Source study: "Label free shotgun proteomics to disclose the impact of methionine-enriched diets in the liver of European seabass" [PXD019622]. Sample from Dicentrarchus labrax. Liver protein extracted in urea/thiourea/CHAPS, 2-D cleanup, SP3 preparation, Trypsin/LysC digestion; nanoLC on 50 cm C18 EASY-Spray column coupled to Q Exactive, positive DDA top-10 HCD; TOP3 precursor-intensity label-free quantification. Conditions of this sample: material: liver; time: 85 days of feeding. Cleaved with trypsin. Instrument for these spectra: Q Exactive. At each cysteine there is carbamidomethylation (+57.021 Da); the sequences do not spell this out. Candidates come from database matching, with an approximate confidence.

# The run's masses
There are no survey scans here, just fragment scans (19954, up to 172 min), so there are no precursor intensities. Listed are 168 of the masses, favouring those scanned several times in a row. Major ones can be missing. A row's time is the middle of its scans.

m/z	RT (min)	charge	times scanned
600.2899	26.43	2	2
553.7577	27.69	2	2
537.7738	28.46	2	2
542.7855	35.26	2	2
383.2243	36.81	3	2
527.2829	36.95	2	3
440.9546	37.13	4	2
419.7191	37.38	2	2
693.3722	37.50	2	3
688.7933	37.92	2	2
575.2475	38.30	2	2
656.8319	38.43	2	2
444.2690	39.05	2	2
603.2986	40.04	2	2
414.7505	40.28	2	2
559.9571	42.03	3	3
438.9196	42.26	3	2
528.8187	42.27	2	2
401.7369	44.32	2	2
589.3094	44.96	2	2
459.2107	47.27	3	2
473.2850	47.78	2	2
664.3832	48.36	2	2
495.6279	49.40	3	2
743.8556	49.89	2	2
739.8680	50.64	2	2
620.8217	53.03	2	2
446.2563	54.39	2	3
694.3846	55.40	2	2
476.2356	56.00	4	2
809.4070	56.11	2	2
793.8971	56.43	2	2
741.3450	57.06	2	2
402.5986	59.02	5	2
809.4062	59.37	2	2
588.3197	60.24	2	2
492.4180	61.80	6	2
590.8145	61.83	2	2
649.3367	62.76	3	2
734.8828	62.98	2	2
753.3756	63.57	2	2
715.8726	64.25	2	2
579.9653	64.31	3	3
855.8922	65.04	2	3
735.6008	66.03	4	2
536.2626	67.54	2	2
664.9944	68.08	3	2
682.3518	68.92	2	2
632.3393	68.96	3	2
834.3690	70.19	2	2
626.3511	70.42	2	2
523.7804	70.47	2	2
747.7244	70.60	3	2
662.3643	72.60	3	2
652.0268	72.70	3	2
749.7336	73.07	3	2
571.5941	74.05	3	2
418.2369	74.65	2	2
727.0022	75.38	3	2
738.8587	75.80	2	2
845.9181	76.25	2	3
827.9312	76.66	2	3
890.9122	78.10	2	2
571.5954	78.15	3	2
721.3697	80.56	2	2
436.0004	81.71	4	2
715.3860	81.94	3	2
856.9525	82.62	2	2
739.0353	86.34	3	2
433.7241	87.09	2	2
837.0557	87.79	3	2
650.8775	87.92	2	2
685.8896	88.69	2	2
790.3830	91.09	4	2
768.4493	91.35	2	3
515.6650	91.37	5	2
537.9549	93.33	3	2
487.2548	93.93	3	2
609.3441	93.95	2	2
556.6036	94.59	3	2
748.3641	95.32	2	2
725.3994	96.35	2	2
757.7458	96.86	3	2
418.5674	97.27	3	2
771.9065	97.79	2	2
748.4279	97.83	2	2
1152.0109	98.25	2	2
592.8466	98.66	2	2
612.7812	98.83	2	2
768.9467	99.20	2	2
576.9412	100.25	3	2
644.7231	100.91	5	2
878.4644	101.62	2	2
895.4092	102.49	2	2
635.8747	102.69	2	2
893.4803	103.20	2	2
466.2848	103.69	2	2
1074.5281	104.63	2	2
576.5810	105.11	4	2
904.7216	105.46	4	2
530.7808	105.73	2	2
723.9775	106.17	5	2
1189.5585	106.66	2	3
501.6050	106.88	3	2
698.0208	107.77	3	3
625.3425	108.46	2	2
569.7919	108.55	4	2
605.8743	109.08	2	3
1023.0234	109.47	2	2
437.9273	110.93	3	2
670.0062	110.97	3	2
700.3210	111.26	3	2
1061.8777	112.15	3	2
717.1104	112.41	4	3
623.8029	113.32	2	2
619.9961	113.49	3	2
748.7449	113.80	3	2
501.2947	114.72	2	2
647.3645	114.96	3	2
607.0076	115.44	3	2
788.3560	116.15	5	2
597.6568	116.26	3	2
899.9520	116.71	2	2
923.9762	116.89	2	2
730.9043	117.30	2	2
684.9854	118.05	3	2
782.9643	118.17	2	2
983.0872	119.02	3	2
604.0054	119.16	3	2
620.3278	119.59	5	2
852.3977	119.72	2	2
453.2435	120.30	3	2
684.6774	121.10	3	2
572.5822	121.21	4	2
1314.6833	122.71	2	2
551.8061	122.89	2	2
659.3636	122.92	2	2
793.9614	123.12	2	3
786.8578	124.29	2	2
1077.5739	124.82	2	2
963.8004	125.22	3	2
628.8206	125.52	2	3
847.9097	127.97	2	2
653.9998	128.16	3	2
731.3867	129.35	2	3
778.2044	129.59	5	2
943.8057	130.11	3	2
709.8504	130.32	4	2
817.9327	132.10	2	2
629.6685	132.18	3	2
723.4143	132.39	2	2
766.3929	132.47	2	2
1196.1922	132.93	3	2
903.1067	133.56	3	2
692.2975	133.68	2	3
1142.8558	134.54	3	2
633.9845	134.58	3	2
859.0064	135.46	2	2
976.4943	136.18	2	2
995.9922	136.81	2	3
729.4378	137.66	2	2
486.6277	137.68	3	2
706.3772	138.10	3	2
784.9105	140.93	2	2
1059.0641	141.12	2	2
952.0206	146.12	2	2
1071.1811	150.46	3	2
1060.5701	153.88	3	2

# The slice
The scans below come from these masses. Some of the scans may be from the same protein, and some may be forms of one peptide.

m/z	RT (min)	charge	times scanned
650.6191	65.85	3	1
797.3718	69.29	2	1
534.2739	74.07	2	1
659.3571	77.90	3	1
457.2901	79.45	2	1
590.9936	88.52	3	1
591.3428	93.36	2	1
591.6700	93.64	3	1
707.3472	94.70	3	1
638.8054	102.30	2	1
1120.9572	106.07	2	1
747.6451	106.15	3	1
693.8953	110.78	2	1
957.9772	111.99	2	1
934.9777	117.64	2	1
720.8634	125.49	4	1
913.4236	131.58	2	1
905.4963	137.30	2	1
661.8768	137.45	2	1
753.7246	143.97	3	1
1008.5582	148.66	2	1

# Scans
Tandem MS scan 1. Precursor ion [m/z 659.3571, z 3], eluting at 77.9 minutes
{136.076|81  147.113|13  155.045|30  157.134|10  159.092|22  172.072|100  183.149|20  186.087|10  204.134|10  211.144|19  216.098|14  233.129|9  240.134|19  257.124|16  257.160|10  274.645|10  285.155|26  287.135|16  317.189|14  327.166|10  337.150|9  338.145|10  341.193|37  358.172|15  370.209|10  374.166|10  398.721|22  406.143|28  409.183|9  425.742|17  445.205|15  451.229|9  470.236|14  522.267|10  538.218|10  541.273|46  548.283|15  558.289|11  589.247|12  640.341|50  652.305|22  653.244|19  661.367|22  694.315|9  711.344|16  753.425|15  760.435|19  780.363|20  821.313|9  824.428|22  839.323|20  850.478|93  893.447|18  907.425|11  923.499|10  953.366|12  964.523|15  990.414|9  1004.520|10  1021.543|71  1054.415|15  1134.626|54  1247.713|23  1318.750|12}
Fragment ions: no ion series assigned
Likeliest peptide: unassigned

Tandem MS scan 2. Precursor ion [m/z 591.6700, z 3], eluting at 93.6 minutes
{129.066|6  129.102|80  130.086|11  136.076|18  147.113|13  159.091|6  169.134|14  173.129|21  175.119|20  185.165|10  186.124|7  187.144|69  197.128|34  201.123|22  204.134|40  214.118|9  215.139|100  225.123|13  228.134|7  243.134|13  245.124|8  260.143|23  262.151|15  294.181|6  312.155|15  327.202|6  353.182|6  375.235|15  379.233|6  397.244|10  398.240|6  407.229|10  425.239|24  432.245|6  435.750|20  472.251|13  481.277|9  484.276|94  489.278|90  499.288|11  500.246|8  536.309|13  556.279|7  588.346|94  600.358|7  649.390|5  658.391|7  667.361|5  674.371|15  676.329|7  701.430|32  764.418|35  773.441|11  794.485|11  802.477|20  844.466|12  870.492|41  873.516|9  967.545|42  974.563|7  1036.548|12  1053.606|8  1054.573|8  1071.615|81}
Fragment ions:
215.139,a2
484.276,int. PTATL
588.346,y5
489.278,y4
1071.615,y10
701.430,y6
425.239,b4-H2O
260.143,int. MK
201.123,int. LS
173.129,int. LS-CO
802.477,y7
175.119,y1
375.235,y3
262.151,y2
312.155,b3-H2O
472.251,y4-NH3
536.309,y10 2+
243.134,b2
225.123,b2-H2O
873.516,y8
214.118,int. VN
245.124,y2-NH3
1053.606,y10-H2O
974.563,y9
556.279,b5-H2O
600.358,y11 2+
186.124,int. VN-CO
228.134,int. NI
398.240,int. KPTA
327.202,int. KPT
Likeliest peptide: ELSLMKPTATLVNISR
Match probability: 0.99
From: Glyoxylate reductase/hydroxypyruvate reductase (zgc:136493, A0A8C4DKH2)
Likely also present: TLPPVLELDGK, charge 2, m/z 591.34; its peaks: y1 147.113, y2 204.134, y4 432.245, y6 674.371, y7 773.441, y8 870.492, y9 967.545

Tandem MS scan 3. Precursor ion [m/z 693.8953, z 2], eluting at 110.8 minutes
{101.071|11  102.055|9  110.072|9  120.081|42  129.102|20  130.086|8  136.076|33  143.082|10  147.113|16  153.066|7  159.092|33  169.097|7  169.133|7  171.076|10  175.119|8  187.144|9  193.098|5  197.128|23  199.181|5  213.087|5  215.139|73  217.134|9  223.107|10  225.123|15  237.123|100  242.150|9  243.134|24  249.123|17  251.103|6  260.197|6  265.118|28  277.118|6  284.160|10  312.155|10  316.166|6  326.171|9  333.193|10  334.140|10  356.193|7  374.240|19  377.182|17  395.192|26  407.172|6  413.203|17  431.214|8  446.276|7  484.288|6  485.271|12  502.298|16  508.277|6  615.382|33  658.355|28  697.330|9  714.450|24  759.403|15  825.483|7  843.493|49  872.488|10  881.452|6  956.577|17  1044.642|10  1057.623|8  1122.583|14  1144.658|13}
Fragment ions:
215.139,a2
843.493,y7
615.382,y5
243.134,b2
714.450,y6
129.102,y1-H2O
374.240,y3
956.577,y8
413.203,b4-H2O
147.113,y1
502.298,y4
225.123,b2-H2O
1144.658,y10
485.271,y4-NH3
101.071,imm Q
312.155,b3-H2O
102.055,a1
130.086,y1-NH3
431.214,b4
1057.623,y9
825.483,y7-H2O
356.193,int. LQN
484.288,y4-H2O
260.197,y2
Likeliest peptide: ELSTIEVLQNLK
Match probability: 0.99
From: Acidic leucine-rich nuclear phosphoprotein 32 family member (LOC127372607, A0A8C4NZ68)
Likely also present: TYSYLTPDLWK, charge 2, m/z 693.85; its peaks: b2 265.118, y2 333.193, y3 446.276, y5 658.355, y6 759.403, y7 872.488, y9 1122.583

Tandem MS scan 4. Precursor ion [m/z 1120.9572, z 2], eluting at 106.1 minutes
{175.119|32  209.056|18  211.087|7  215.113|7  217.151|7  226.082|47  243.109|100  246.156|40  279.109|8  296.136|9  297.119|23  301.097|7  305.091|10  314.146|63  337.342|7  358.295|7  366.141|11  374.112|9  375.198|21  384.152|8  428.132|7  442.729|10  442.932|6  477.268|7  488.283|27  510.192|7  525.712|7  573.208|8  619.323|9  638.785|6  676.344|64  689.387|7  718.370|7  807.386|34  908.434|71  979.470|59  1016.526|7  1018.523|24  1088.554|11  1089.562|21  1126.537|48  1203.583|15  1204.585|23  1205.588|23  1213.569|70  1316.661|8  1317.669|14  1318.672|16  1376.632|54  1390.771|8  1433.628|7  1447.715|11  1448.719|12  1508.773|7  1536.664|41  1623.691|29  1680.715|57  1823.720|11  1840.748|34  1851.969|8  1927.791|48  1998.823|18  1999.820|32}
Fragment ions:
243.109,b2
908.434,y8
1213.569,y11
676.344,y6
314.146,b3
979.470,y9
1680.715,y15
1376.632,y12
1126.537,y10
1927.791,y17
226.082,b2-NH3
1536.664,y13
246.156,y2
807.386,y7
1840.748,y16
1999.820,y18 isotope
175.119,y1
1623.691,y14
488.283,y4
297.119,b3-NH3
375.198,y3
1998.823,y18
1823.720,y16-NH3
305.091,int. SCG
296.136,b3-H2O
619.323,y5
384.152,b4-NH3
215.113,a2
Likeliest peptide: NQASCGSCYSFATMGMLEAR
Match probability: 0.90
From: Dipeptidyl peptidase 1 (A0A8C4NQH2)

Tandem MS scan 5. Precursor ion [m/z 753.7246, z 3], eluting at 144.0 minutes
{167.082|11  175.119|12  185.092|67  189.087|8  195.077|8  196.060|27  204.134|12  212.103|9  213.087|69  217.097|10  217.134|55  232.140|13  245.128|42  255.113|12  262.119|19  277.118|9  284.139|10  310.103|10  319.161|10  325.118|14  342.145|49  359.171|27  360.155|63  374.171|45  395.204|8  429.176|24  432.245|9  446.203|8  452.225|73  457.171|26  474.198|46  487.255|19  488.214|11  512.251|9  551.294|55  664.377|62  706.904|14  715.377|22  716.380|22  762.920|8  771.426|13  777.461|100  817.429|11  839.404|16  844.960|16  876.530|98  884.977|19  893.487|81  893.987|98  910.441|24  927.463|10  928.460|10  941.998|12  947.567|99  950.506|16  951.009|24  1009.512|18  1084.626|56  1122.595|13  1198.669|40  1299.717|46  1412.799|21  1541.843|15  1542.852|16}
Fragment ions:
777.461,y7
947.567,y9
893.987,y16 2+ isotope
876.530,y8
893.487,y16 2+
452.225,y4
213.087,b2
185.092,a2
360.155,b3
664.377,y6
1084.626,y10
551.294,y5
217.134,int. PF-CO
342.145,b3-H2O
474.198,b4
1299.717,y12
374.171,int. PFE
245.128,int. PF
1198.669,y11
359.171,int. PFN
457.171,b4-NH3
951.009,y17 2+ isotope
715.377,y19 3+
1412.799,y13
262.119,int. FN
487.255,int. PFEL
884.977,y16-NH3 2+
950.506,y17 2+
844.960,y15 2+
1542.852,y14 isotope
1541.843,y14
706.904,y13 2+
771.426,y14 2+
232.140,y2
175.119,y1
941.998,y17-NH3 2+
488.214,int. NPFE
277.118,int. FE
212.103,int. NP
446.203,a4
395.204,y3
195.077,b2-H2O
Likeliest peptide: DPFNPFELTNHAVLLVGYGR
Match probability: 0.99
From: Dipeptidyl peptidase 1 (A0A8C4NQH2)

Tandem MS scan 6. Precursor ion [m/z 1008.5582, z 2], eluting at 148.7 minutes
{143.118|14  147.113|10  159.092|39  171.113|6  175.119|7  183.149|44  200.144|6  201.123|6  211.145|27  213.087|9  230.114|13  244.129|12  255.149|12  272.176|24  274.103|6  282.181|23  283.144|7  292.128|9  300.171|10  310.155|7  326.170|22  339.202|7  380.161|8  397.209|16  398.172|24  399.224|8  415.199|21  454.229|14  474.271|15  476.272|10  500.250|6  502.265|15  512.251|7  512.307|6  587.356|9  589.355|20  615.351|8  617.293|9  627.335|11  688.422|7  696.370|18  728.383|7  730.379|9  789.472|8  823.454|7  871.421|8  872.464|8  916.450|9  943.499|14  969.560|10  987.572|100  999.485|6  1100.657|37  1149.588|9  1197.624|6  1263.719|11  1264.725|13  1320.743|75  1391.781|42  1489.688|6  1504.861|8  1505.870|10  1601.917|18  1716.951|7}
Fragment ions:
987.572,y9
1320.743,y12
183.149,int. PL-CO
1391.781,y13
159.092,imm W
1100.657,y10
211.145,int. PL
272.176,a2
282.181,int. PLA
326.170,int. LDP
415.199,b3
589.355,y5
696.370,b6
1601.917,y15
397.209,int. DPLA
502.265,int. PLAGY
1264.725,y11 isotope
627.335,int. PTTVLD
1263.719,y11
300.171,b2
969.560,y9-H2O
147.113,y1
1505.870,y14 isotope
476.272,y4
916.450,b8
213.087,int. DP
292.128,int. AGY
615.351,int. PLAGYL
399.224,int. PTTV
789.472,y7
1504.861,y14
339.202,int. PLAG
512.251,b4
1716.951,y16
688.422,y6
512.307,int. PTTVL
201.123,int. TV
Likeliest peptide: WLDPLAGYLPTTVLDTLK
Match probability: 0.99
From: THAP-type domain-containing protein (si:dkey-250d21.1, A0A8P4K5B8)

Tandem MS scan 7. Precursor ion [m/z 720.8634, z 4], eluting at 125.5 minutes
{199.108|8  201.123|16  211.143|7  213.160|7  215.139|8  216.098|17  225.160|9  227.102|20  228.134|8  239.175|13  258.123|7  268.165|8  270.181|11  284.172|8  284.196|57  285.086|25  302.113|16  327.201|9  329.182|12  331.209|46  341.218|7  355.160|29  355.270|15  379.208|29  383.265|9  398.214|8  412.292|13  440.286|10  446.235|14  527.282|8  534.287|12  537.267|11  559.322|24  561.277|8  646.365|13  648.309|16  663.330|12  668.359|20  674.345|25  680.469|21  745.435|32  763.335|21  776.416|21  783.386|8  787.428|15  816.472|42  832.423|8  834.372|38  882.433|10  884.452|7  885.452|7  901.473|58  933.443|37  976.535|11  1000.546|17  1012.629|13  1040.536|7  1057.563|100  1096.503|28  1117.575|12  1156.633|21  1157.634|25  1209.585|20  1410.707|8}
Fragment ions:
816.472,b8
834.372,y7
933.443,y8
745.435,b7
379.208,b3
355.160,int. PEQ
1096.503,y9
763.335,y6
668.359,int. PEQSLL
1209.585,y10
648.309,y5
646.365,b6
1117.575,b10
329.182,int. QSL
663.330,b12-H2O 2+
270.181,int. LGV
882.433,y15 2+
561.277,y4
398.214,y3
284.172,y2
268.165,int. PLG
228.134,int. GVA
341.218,int. LGVA
884.452,b16-NH3 2+
Likeliest peptide: LQHPLGVAWDPEQSLLYVADSYNHK
Match probability: 0.99
From: NHL repeat-containing protein 2 (A0A8C4DE57)

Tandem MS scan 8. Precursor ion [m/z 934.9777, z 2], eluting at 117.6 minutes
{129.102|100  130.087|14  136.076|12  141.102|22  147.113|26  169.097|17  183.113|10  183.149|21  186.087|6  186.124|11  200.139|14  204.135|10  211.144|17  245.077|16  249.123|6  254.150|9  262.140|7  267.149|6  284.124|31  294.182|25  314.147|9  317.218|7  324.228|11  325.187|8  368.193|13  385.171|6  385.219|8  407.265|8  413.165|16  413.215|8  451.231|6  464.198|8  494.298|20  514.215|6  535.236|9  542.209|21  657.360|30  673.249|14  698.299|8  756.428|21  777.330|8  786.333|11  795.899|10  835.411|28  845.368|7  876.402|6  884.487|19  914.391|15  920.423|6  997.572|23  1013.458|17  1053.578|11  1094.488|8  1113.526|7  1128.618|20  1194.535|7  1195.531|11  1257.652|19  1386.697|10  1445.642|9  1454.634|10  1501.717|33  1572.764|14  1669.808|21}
Fragment ions:
129.102,y1-H2O
1501.717,y12
284.124,int. PAD
657.360,y5
835.411,y14 2+
147.113,y1
294.182,y2
997.572,y8
141.102,int. PA-CO
756.428,y6
542.209,int. PADEE
1669.808,y14
494.298,y4
1128.618,y9
884.487,y7
1257.652,y10
169.097,int. PA
245.077,int. DE
413.165,int. PADE
1572.764,y13
200.139,b2
673.249,int. PADEEM
130.087,y1-NH3
136.076,imm Y
183.113,b2-NH3
1386.697,y11
407.265,y3
1113.526,b10
Likeliest peptide: AKPADEEMLQVYSLFK
Match probability: 0.99
From: Acyl-CoA-binding protein (LOC127365382, A0A8P4KDN7)
Likely also present: AGANVMQTFTFYASDDK, charge 2, m/z 933.42; its peaks: y2 262.140, b4 314.147, b5 413.215, y4 464.198, y5 535.236, y6 698.299, y7 845.368, y10 1194.535

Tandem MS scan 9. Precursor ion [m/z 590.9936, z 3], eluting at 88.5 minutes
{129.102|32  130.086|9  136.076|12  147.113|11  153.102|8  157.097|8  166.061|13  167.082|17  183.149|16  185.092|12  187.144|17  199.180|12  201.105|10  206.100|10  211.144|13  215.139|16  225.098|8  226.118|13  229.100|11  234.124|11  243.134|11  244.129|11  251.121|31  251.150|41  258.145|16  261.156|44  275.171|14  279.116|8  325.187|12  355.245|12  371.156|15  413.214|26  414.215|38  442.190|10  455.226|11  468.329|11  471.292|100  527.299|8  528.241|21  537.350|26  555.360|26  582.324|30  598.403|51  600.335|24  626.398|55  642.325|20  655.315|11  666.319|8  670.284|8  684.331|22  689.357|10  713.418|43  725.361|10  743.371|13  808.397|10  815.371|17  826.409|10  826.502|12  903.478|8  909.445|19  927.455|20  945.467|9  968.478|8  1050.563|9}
Fragment ions:
471.292,y4
261.156,y2
713.418,y6
251.150,b2
414.215,b3
129.102,y1-H2O
582.324,y5-H2O
600.335,y5
642.325,b5
927.455,b8-H2O
743.371,b6
826.502,y7
136.076,imm Y
325.187,int. PIN
147.113,y1
244.129,y2-NH3
725.361,b6-H2O
826.409,b7-H2O
130.086,y1-NH3
945.467,b8
527.299,b4
Likeliest peptide: IHYLDTTTLIEPINK
Match probability: 0.99
From: Adapter molecule crk (crk, A0A8P4K6U8)

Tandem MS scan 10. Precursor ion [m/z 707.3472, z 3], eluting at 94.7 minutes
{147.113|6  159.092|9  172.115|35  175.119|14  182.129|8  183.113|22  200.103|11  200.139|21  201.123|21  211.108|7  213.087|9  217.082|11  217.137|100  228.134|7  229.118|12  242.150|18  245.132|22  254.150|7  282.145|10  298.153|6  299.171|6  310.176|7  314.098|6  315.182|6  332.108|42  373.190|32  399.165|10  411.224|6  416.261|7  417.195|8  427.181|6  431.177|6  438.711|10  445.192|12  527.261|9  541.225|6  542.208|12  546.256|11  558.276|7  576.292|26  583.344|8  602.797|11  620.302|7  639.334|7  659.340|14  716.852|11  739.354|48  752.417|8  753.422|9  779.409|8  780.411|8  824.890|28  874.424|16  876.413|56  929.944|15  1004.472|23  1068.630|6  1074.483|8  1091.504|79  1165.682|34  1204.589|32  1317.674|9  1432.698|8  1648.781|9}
Fragment ions: no ion series assigned
Likeliest peptide: unknown

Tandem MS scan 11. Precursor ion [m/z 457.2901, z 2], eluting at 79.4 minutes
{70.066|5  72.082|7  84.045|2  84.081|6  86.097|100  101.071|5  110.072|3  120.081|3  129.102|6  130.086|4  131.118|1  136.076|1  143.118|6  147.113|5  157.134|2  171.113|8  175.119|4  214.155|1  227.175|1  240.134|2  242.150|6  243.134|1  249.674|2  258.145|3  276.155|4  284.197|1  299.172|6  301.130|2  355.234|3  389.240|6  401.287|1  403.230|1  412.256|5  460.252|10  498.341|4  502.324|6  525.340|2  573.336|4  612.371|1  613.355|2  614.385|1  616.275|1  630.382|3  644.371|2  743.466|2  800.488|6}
Fragment ions:
86.097,imm L/I
171.113,b2
299.172,int. GLQ
800.488,y7
389.240,y3
143.118,a2
84.081,imm K-NH3
242.150,int. LQ
129.102,y1-H2O
502.324,y4
147.113,y1
412.256,b4
101.071,imm Q
276.155,y2
130.086,y1-NH3
258.145,y2-H2O
630.382,y5
355.234,int. LQI
613.355,y5-NH3
743.466,y6
525.340,b5
84.045,imm E-H2O
214.155,int. LQ-CO
227.175,int. IL
612.371,y5-H2O
243.134,int. LE
284.197,b3
Likeliest peptide: LGLQILEK
Match probability: 0.99
From: Serpin domain-containing protein (serpinf2a, A0A8C4DNB5)

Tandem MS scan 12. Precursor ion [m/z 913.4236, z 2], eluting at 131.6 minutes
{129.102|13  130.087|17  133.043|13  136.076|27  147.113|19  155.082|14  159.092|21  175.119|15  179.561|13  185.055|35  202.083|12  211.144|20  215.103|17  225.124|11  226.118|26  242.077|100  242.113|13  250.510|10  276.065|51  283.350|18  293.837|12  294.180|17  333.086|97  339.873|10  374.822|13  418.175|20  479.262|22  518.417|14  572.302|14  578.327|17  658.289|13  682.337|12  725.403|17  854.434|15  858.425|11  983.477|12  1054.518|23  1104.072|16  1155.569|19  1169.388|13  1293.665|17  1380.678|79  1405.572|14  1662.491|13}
Fragment ions:
333.086,b3
1380.678,y12
276.065,b2
226.118,int. PQ
1054.518,y9
479.262,y4
211.144,int. IP
1155.569,y10
147.113,y1
578.327,y5
130.087,y1-NH3
294.180,y2
725.403,y6
854.434,y7
133.043,imm C(cam)
129.102,y1-H2O
682.337,y12-NH3 2+
983.477,y8
Likeliest peptide: DCGIPQTAEEFVGQFK
Match probability: 0.99
From: SKI2 subunit of superkiller complex (skic2, A0A8C4E8N0)

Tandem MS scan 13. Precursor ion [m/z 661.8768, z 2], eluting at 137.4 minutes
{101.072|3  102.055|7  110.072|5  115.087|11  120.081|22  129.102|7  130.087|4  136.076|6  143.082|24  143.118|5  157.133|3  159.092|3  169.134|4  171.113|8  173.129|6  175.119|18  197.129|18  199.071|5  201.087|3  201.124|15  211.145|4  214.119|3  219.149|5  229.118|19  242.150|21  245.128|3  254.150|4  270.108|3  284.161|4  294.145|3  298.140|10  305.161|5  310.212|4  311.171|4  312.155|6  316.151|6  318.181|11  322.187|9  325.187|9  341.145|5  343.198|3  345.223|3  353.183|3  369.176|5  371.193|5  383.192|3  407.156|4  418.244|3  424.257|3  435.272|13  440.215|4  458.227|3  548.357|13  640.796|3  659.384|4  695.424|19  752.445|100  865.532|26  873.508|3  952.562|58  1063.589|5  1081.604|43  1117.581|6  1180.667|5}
Fragment ions:
752.445,y6
952.562,y8
1081.604,y9
865.532,y7
143.082,b2
120.081,imm F
242.150,b3
229.118,int. VE
695.424,y5
175.119,y1
201.124,int. SI
435.272,y3
548.357,y4
115.087,a2
318.181,int. IGF
298.140,int. VES-H2O
322.187,y2
171.113,int. AV
102.055,imm E
316.151,int. VES
173.129,int. SI-CO
1063.589,y9-H2O
143.118,int. AV-CO
371.193,b4
1180.667,y10
305.161,y2-NH3
440.215,b5-H2O
418.244,y3-NH3
353.183,b4-H2O
458.227,b5
343.198,a4
Likeliest peptide: AAVESIGFILFR
Match probability: 0.99
From: 26S proteasome non-ATPase regulatory subunit 1 (psmd1, A0A8P4KFW8)

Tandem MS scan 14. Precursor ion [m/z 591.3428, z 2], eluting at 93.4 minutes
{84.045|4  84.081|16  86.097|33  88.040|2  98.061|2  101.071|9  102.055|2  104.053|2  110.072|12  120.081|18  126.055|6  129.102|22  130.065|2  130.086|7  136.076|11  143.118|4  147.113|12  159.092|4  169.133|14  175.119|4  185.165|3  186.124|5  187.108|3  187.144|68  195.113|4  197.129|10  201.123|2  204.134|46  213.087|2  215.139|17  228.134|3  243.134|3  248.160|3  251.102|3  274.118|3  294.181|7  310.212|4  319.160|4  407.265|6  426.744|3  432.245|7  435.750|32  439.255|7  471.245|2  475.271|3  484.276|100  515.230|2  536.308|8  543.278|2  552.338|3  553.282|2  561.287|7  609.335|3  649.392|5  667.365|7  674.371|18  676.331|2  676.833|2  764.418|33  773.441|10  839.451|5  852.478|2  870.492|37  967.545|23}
Fragment ions:
484.276,y9 2+
187.144,a2
204.134,y2
870.492,y8
86.097,imm L/I
435.750,y8 2+
967.545,y9
129.102,y1-H2O
674.371,y6
215.139,b2
84.081,imm K-NH3
147.113,y1
197.129,b2-H2O
773.441,y7
536.308,int. PPVLE
667.365,int. PVLELD
130.086,y1-NH3
294.181,b3-H2O
439.255,int. PVLE
561.287,y5
432.245,y4
407.265,int. LPPV
186.124,y2-H2O
649.392,int. PPVLEL
84.045,imm E-H2O
319.160,y3
195.113,int. PP
310.212,int. PVL
187.108,y2-NH3
475.271,y9-H2O 2+
426.744,y8-H2O 2+
243.134,int. LE
552.338,int. PVLEL
852.478,y8-H2O
543.278,y5-H2O
102.055,imm E
88.040,imm D
471.245,int. LELD
Likeliest peptide: TLPPVLELDGK
Match probability: 0.99
From: Adenylyl cyclase-associated protein (cap1, A0A8C4HAI2)

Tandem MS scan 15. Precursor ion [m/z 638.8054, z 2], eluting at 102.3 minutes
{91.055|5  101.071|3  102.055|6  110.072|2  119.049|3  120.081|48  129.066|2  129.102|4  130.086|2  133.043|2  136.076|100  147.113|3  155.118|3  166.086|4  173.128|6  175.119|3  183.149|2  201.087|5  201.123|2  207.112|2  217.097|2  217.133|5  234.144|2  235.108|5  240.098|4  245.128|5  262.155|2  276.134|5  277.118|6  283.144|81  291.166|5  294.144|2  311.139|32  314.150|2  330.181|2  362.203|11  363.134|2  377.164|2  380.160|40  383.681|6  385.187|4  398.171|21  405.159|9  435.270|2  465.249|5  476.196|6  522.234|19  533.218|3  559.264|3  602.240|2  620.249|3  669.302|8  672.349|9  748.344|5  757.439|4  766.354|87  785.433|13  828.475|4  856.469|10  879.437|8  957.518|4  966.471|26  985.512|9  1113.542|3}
Fragment ions:
136.076,imm Y
766.354,y7
283.144,a2
120.081,imm F
380.160,b3-H2O
311.139,b2
966.471,y9
398.171,b3
522.234,y5
362.203,y4
405.159,int. PFC
669.302,y6
879.437,y8
383.681,y7 2+
476.196,int. PFCA
173.128,int. SL-CO
291.166,y3
245.128,int. PF
217.133,int. PF-CO
748.344,y7-H2O
235.108,int. FS
129.102,y1-H2O
101.071,int. AG-CO
1113.542,y10
620.249,int. PFCAGS
147.113,y1
533.218,int. PFCAG
217.097,int. FS-H2O
201.123,int. SL
207.112,int. FS-CO
133.043,imm C(cam)
234.144,y2
130.086,y1-NH3
129.066,int. AG
Likeliest peptide: YFSLPFCAGSK
Match probability: 0.99
From: Transmembrane 9 superfamily member (tm9sf3, A0A8C4EPT8)

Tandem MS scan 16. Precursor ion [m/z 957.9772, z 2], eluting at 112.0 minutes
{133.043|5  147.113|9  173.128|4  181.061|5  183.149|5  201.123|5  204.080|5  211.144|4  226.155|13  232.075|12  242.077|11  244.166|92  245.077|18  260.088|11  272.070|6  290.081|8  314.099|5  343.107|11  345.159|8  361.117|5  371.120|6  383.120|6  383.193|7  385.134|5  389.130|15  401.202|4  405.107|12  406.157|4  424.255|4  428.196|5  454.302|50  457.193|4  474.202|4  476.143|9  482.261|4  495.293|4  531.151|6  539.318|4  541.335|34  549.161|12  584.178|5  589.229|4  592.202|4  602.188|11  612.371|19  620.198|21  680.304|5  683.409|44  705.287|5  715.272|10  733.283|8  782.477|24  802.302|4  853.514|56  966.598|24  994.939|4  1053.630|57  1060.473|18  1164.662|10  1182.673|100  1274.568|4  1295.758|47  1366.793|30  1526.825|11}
Fragment ions:
1182.673,y12
244.166,y2
1053.630,y11
853.514,y9
454.302,y4
1295.758,y13
683.409,y7
541.335,y5
1366.793,y14
966.598,y10
782.477,y8
620.198,b6
612.371,y6
245.077,int. DE
389.130,b4
226.155,y2-H2O
232.075,int. CA
405.107,int. DEC
549.161,b5
242.077,b3-H2O
602.188,b6-H2O
343.107,int. ECA-H2O
1526.825,y15
260.088,b3
1164.662,y12-H2O
715.272,b7-H2O
147.113,y1
476.143,int. DECA
290.081,int. EC
733.283,b7
345.159,int. CAI
531.151,b5-H2O
371.120,b4-H2O
272.070,int. EC-H2O
705.287,a7
133.043,imm C(cam)
201.123,int. SI
361.117,int. ECA
204.080,int. CA-CO
183.149,int. PI-CO
474.202,int. ECAI
173.128,int. SI-CO
211.144,int. PI
592.202,a6
401.202,int. AIES
Likeliest peptide: GSDECAIESIAVAASPIPK
Match probability: 0.99
From: Dipeptidyl peptidase 1 (A0A8C4NQH2)

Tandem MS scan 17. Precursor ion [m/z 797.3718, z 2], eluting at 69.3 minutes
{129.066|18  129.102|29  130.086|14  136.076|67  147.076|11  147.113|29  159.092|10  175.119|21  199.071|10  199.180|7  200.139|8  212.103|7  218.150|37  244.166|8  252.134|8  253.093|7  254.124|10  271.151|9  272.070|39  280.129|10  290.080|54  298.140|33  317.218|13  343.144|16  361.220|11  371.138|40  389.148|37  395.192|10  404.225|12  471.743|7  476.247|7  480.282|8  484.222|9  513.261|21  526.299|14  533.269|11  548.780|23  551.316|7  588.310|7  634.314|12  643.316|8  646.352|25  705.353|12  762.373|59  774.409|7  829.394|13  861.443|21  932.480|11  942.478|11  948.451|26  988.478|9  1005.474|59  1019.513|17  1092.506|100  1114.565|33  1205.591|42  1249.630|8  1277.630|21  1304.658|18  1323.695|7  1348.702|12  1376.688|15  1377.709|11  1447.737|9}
Fragment ions:
1092.506,y10
1005.474,y9
762.373,y7
290.080,b2
1205.591,y11
371.138,b3-H2O
272.070,b2-H2O
389.148,b3
948.451,y8
175.119,y1
1304.658,y12
129.066,int. GA
634.314,y5
404.225,y3
705.353,y6
533.269,y4
159.092,imm W
484.222,b4-H2O
Likeliest peptide: ECVISGWGATETQR
Match probability: 0.99
From: trypsin (A0A8C4DH66)

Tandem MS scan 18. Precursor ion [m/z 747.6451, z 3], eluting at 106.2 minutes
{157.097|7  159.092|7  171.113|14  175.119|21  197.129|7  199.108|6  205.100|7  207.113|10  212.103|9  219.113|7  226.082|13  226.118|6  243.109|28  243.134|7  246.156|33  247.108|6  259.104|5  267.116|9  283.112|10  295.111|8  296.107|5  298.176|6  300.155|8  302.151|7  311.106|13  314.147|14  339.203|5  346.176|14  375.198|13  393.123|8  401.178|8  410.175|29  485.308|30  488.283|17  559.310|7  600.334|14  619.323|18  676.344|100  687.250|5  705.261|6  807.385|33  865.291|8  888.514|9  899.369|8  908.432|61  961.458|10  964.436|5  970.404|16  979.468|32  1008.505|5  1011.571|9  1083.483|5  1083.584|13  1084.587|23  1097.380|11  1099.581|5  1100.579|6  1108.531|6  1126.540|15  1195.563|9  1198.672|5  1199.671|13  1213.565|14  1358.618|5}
The same neutral mass as scan 4, in a different charge state and at about the same time. Recurring here: that scan's y4, y5, y6, y7, y8, y9, y10 and y11.
Fragment ions:
676.344,y6
908.432,y8
246.156,y2
807.385,y7
979.468,y9
243.109,b2
175.119,y1
619.323,y5
488.283,y4
1126.540,y10
314.147,b3
1213.565,y11
226.082,b2-NH3
375.198,y3
1097.380,b10-H2O
961.458,y9-H2O
1195.563,y11-H2O
401.178,b4
865.291,b8
219.113,int. FA
243.134,int. LE
302.151,int. GML
1108.531,y10-H2O
705.261,b7
1358.618,y12-H2O
687.250,b7-H2O
Likeliest peptide: NQASCGSCYSFATMGMLEAR
Match probability: 0.99
From: Dipeptidyl peptidase 1 (A0A8C4NQH2)

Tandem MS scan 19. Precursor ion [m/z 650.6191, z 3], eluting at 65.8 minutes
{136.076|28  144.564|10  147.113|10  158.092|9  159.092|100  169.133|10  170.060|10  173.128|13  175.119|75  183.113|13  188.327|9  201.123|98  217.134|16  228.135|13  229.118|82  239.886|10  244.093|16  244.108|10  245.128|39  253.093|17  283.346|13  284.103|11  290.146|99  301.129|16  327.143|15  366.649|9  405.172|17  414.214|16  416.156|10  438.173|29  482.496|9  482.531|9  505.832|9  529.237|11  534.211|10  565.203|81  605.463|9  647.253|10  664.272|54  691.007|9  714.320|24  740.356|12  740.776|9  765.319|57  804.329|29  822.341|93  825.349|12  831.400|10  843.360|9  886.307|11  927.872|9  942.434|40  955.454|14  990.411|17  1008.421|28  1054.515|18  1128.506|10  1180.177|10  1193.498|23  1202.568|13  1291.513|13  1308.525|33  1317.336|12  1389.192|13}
Fragment ions: no ion series assigned
Likeliest peptide: none found

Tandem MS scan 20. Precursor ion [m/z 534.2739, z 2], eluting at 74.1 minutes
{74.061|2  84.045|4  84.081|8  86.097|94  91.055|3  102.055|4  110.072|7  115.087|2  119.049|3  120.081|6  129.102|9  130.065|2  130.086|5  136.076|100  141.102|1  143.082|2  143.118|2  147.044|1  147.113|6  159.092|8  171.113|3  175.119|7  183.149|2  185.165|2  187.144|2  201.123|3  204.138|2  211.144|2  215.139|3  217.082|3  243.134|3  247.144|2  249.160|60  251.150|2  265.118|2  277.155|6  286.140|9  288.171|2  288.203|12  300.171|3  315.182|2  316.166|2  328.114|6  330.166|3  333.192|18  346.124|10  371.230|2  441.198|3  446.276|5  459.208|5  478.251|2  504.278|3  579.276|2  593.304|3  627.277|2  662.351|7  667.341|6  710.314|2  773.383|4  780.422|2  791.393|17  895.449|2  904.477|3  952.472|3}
Fragment ions:
136.076,imm Y
86.097,imm L/I
249.160,a2
333.192,y2
791.393,y6
346.124,int. ESE
129.102,y1-H2O
84.081,imm K-NH3
159.092,imm W
662.351,y5
277.155,b2
147.113,y1
328.114,int. ESE-H2O
446.276,y3
130.086,y1-NH3
459.208,int. IESE
102.055,imm E
773.383,y6-H2O
84.045,imm E-H2O
215.139,int. IE-CO
904.477,y7
243.134,int. IE
330.166,int. IES
217.082,int. ES
300.171,int. LW
316.166,y2-NH3
315.182,y2-H2O
Likeliest peptide: YIESELWK
Match probability: 0.99
From: Glutathione synthetase (gss, A0A8C4F825)
Likely also present: IGDLYTDLR, charge 2, m/z 533.28; its peaks: b2 171.113, y1 175.119, b3 286.140, y2 288.203, y4 504.278, y5 667.341, y6 780.422, y7 895.449, y8 952.472

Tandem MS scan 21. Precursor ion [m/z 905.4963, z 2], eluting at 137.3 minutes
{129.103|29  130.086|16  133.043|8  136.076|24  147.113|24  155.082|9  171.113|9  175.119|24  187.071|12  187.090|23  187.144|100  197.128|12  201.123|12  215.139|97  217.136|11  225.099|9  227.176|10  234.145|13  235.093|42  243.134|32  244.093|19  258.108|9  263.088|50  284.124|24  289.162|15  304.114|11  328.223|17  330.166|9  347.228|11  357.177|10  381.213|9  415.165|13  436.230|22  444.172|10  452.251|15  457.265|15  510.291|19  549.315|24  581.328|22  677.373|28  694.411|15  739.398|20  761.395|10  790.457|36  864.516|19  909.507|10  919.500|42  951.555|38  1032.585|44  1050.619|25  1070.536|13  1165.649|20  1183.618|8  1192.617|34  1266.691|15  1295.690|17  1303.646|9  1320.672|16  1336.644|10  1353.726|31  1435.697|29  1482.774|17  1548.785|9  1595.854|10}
Fragment ions:
187.144,a2
215.139,b2
951.555,y9
243.134,int. LE
1353.726,y13
129.103,y1-H2O
677.373,y13 2+
1050.619,y10
136.076,imm Y
147.113,y1
581.328,y5
1165.649,y11
864.516,y8
510.291,y4
1482.774,y14
328.223,b3
130.086,y1-NH3
694.411,y6
457.265,b4
1266.691,y12
197.128,b2-H2O
201.123,int. SL
347.228,y3
304.114,int. STD
227.176,int. IL
1595.854,y15
171.113,int. GL
330.166,int. LES
Likeliest peptide: TILESTDVSGLLAYSLK
Match probability: 0.99
From: 26S proteasome non-ATPase regulatory subunit 1 (psmd1, A0A8P4KFW8)
Likely also present: MMLDQCLELQLFNR, charge 2, m/z 905.94; its peaks: y1 175.119, b2 263.088, y2 289.162, y3 436.230, y4 549.315, y6 790.457, y7 919.500, y8 1032.585, y9 1192.617, y10 1320.672, y11 1435.697, y12 1548.785

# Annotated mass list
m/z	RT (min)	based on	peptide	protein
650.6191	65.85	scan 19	unknown	-
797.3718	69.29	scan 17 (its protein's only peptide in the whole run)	ECVISGWGATETQR	trypsin (A0A8C4DH66) (rests on one peptide)
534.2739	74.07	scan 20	YIESELWK	gss
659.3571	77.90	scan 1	unknown	-
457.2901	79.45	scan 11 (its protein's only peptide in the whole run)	LGLQILEK	serpinf2a (rests on one peptide)
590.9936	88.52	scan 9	IHYLDTTTLIEPINK	crk
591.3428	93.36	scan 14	TLPPVLELDGK	cap1
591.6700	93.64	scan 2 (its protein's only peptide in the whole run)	ELSLMKPTATLVNISR	Glyoxylate reductase/hydroxypyruvate reductase (A0A8C4DKH2) (rests on one peptide)
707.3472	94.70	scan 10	unknown	-
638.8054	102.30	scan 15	YFSLPFCAGSK	tm9sf3
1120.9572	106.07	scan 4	NQASCGSCYSFATMGMLEAR	Dipeptidyl peptidase 1 (A0A8C4NQH2)
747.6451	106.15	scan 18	NQASCGSCYSFATMGMLEAR	Dipeptidyl peptidase 1 (A0A8C4NQH2)
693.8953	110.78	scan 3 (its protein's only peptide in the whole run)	ELSTIEVLQNLK	Acidic leucine-rich nuclear phosphoprotein 32 family member (A0A8C4NZ68) (rests on one peptide)
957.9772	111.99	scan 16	GSDECAIESIAVAASPIPK	Dipeptidyl peptidase 1 (A0A8C4NQH2)
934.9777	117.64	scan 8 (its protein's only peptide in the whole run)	AKPADEEMLQVYSLFK	Acyl-CoA-binding protein (A0A8P4KDN7) (rests on one peptide)
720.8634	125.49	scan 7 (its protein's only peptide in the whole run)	LQHPLGVAWDPEQSLLYVADSYNHK	NHL repeat-containing protein 2 (A0A8C4DE57) (rests on one peptide)
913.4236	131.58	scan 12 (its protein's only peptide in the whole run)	DCGIPQTAEEFVGQFK	skic2 (rests on one peptide)
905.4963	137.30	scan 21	TILESTDVSGLLAYSLK	psmd1
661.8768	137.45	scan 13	AAVESIGFILFR	psmd1
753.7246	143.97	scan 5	DPFNPFELTNHAVLLVGYGR	Dipeptidyl peptidase 1 (A0A8C4NQH2)
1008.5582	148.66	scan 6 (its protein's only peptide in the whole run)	WLDPLAGYLPTTVLDTLK	si:dkey-250d21.1 (rests on one peptide)

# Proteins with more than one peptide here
- Scans 4, 5, 16 and 18: 3 peptides of Dipeptidyl peptidase 1 (A0A8C4NQH2). These scans cover residues 236-255, 379-398 and 428-446 of its 447 residues.
- Scans 13 and 21: 2 peptides of 26S proteasome non-ATPase regulatory subunit 1 (psmd1, A0A8P4KFW8). These scans cover residues 167-183 and 618-629 of its 977 residues.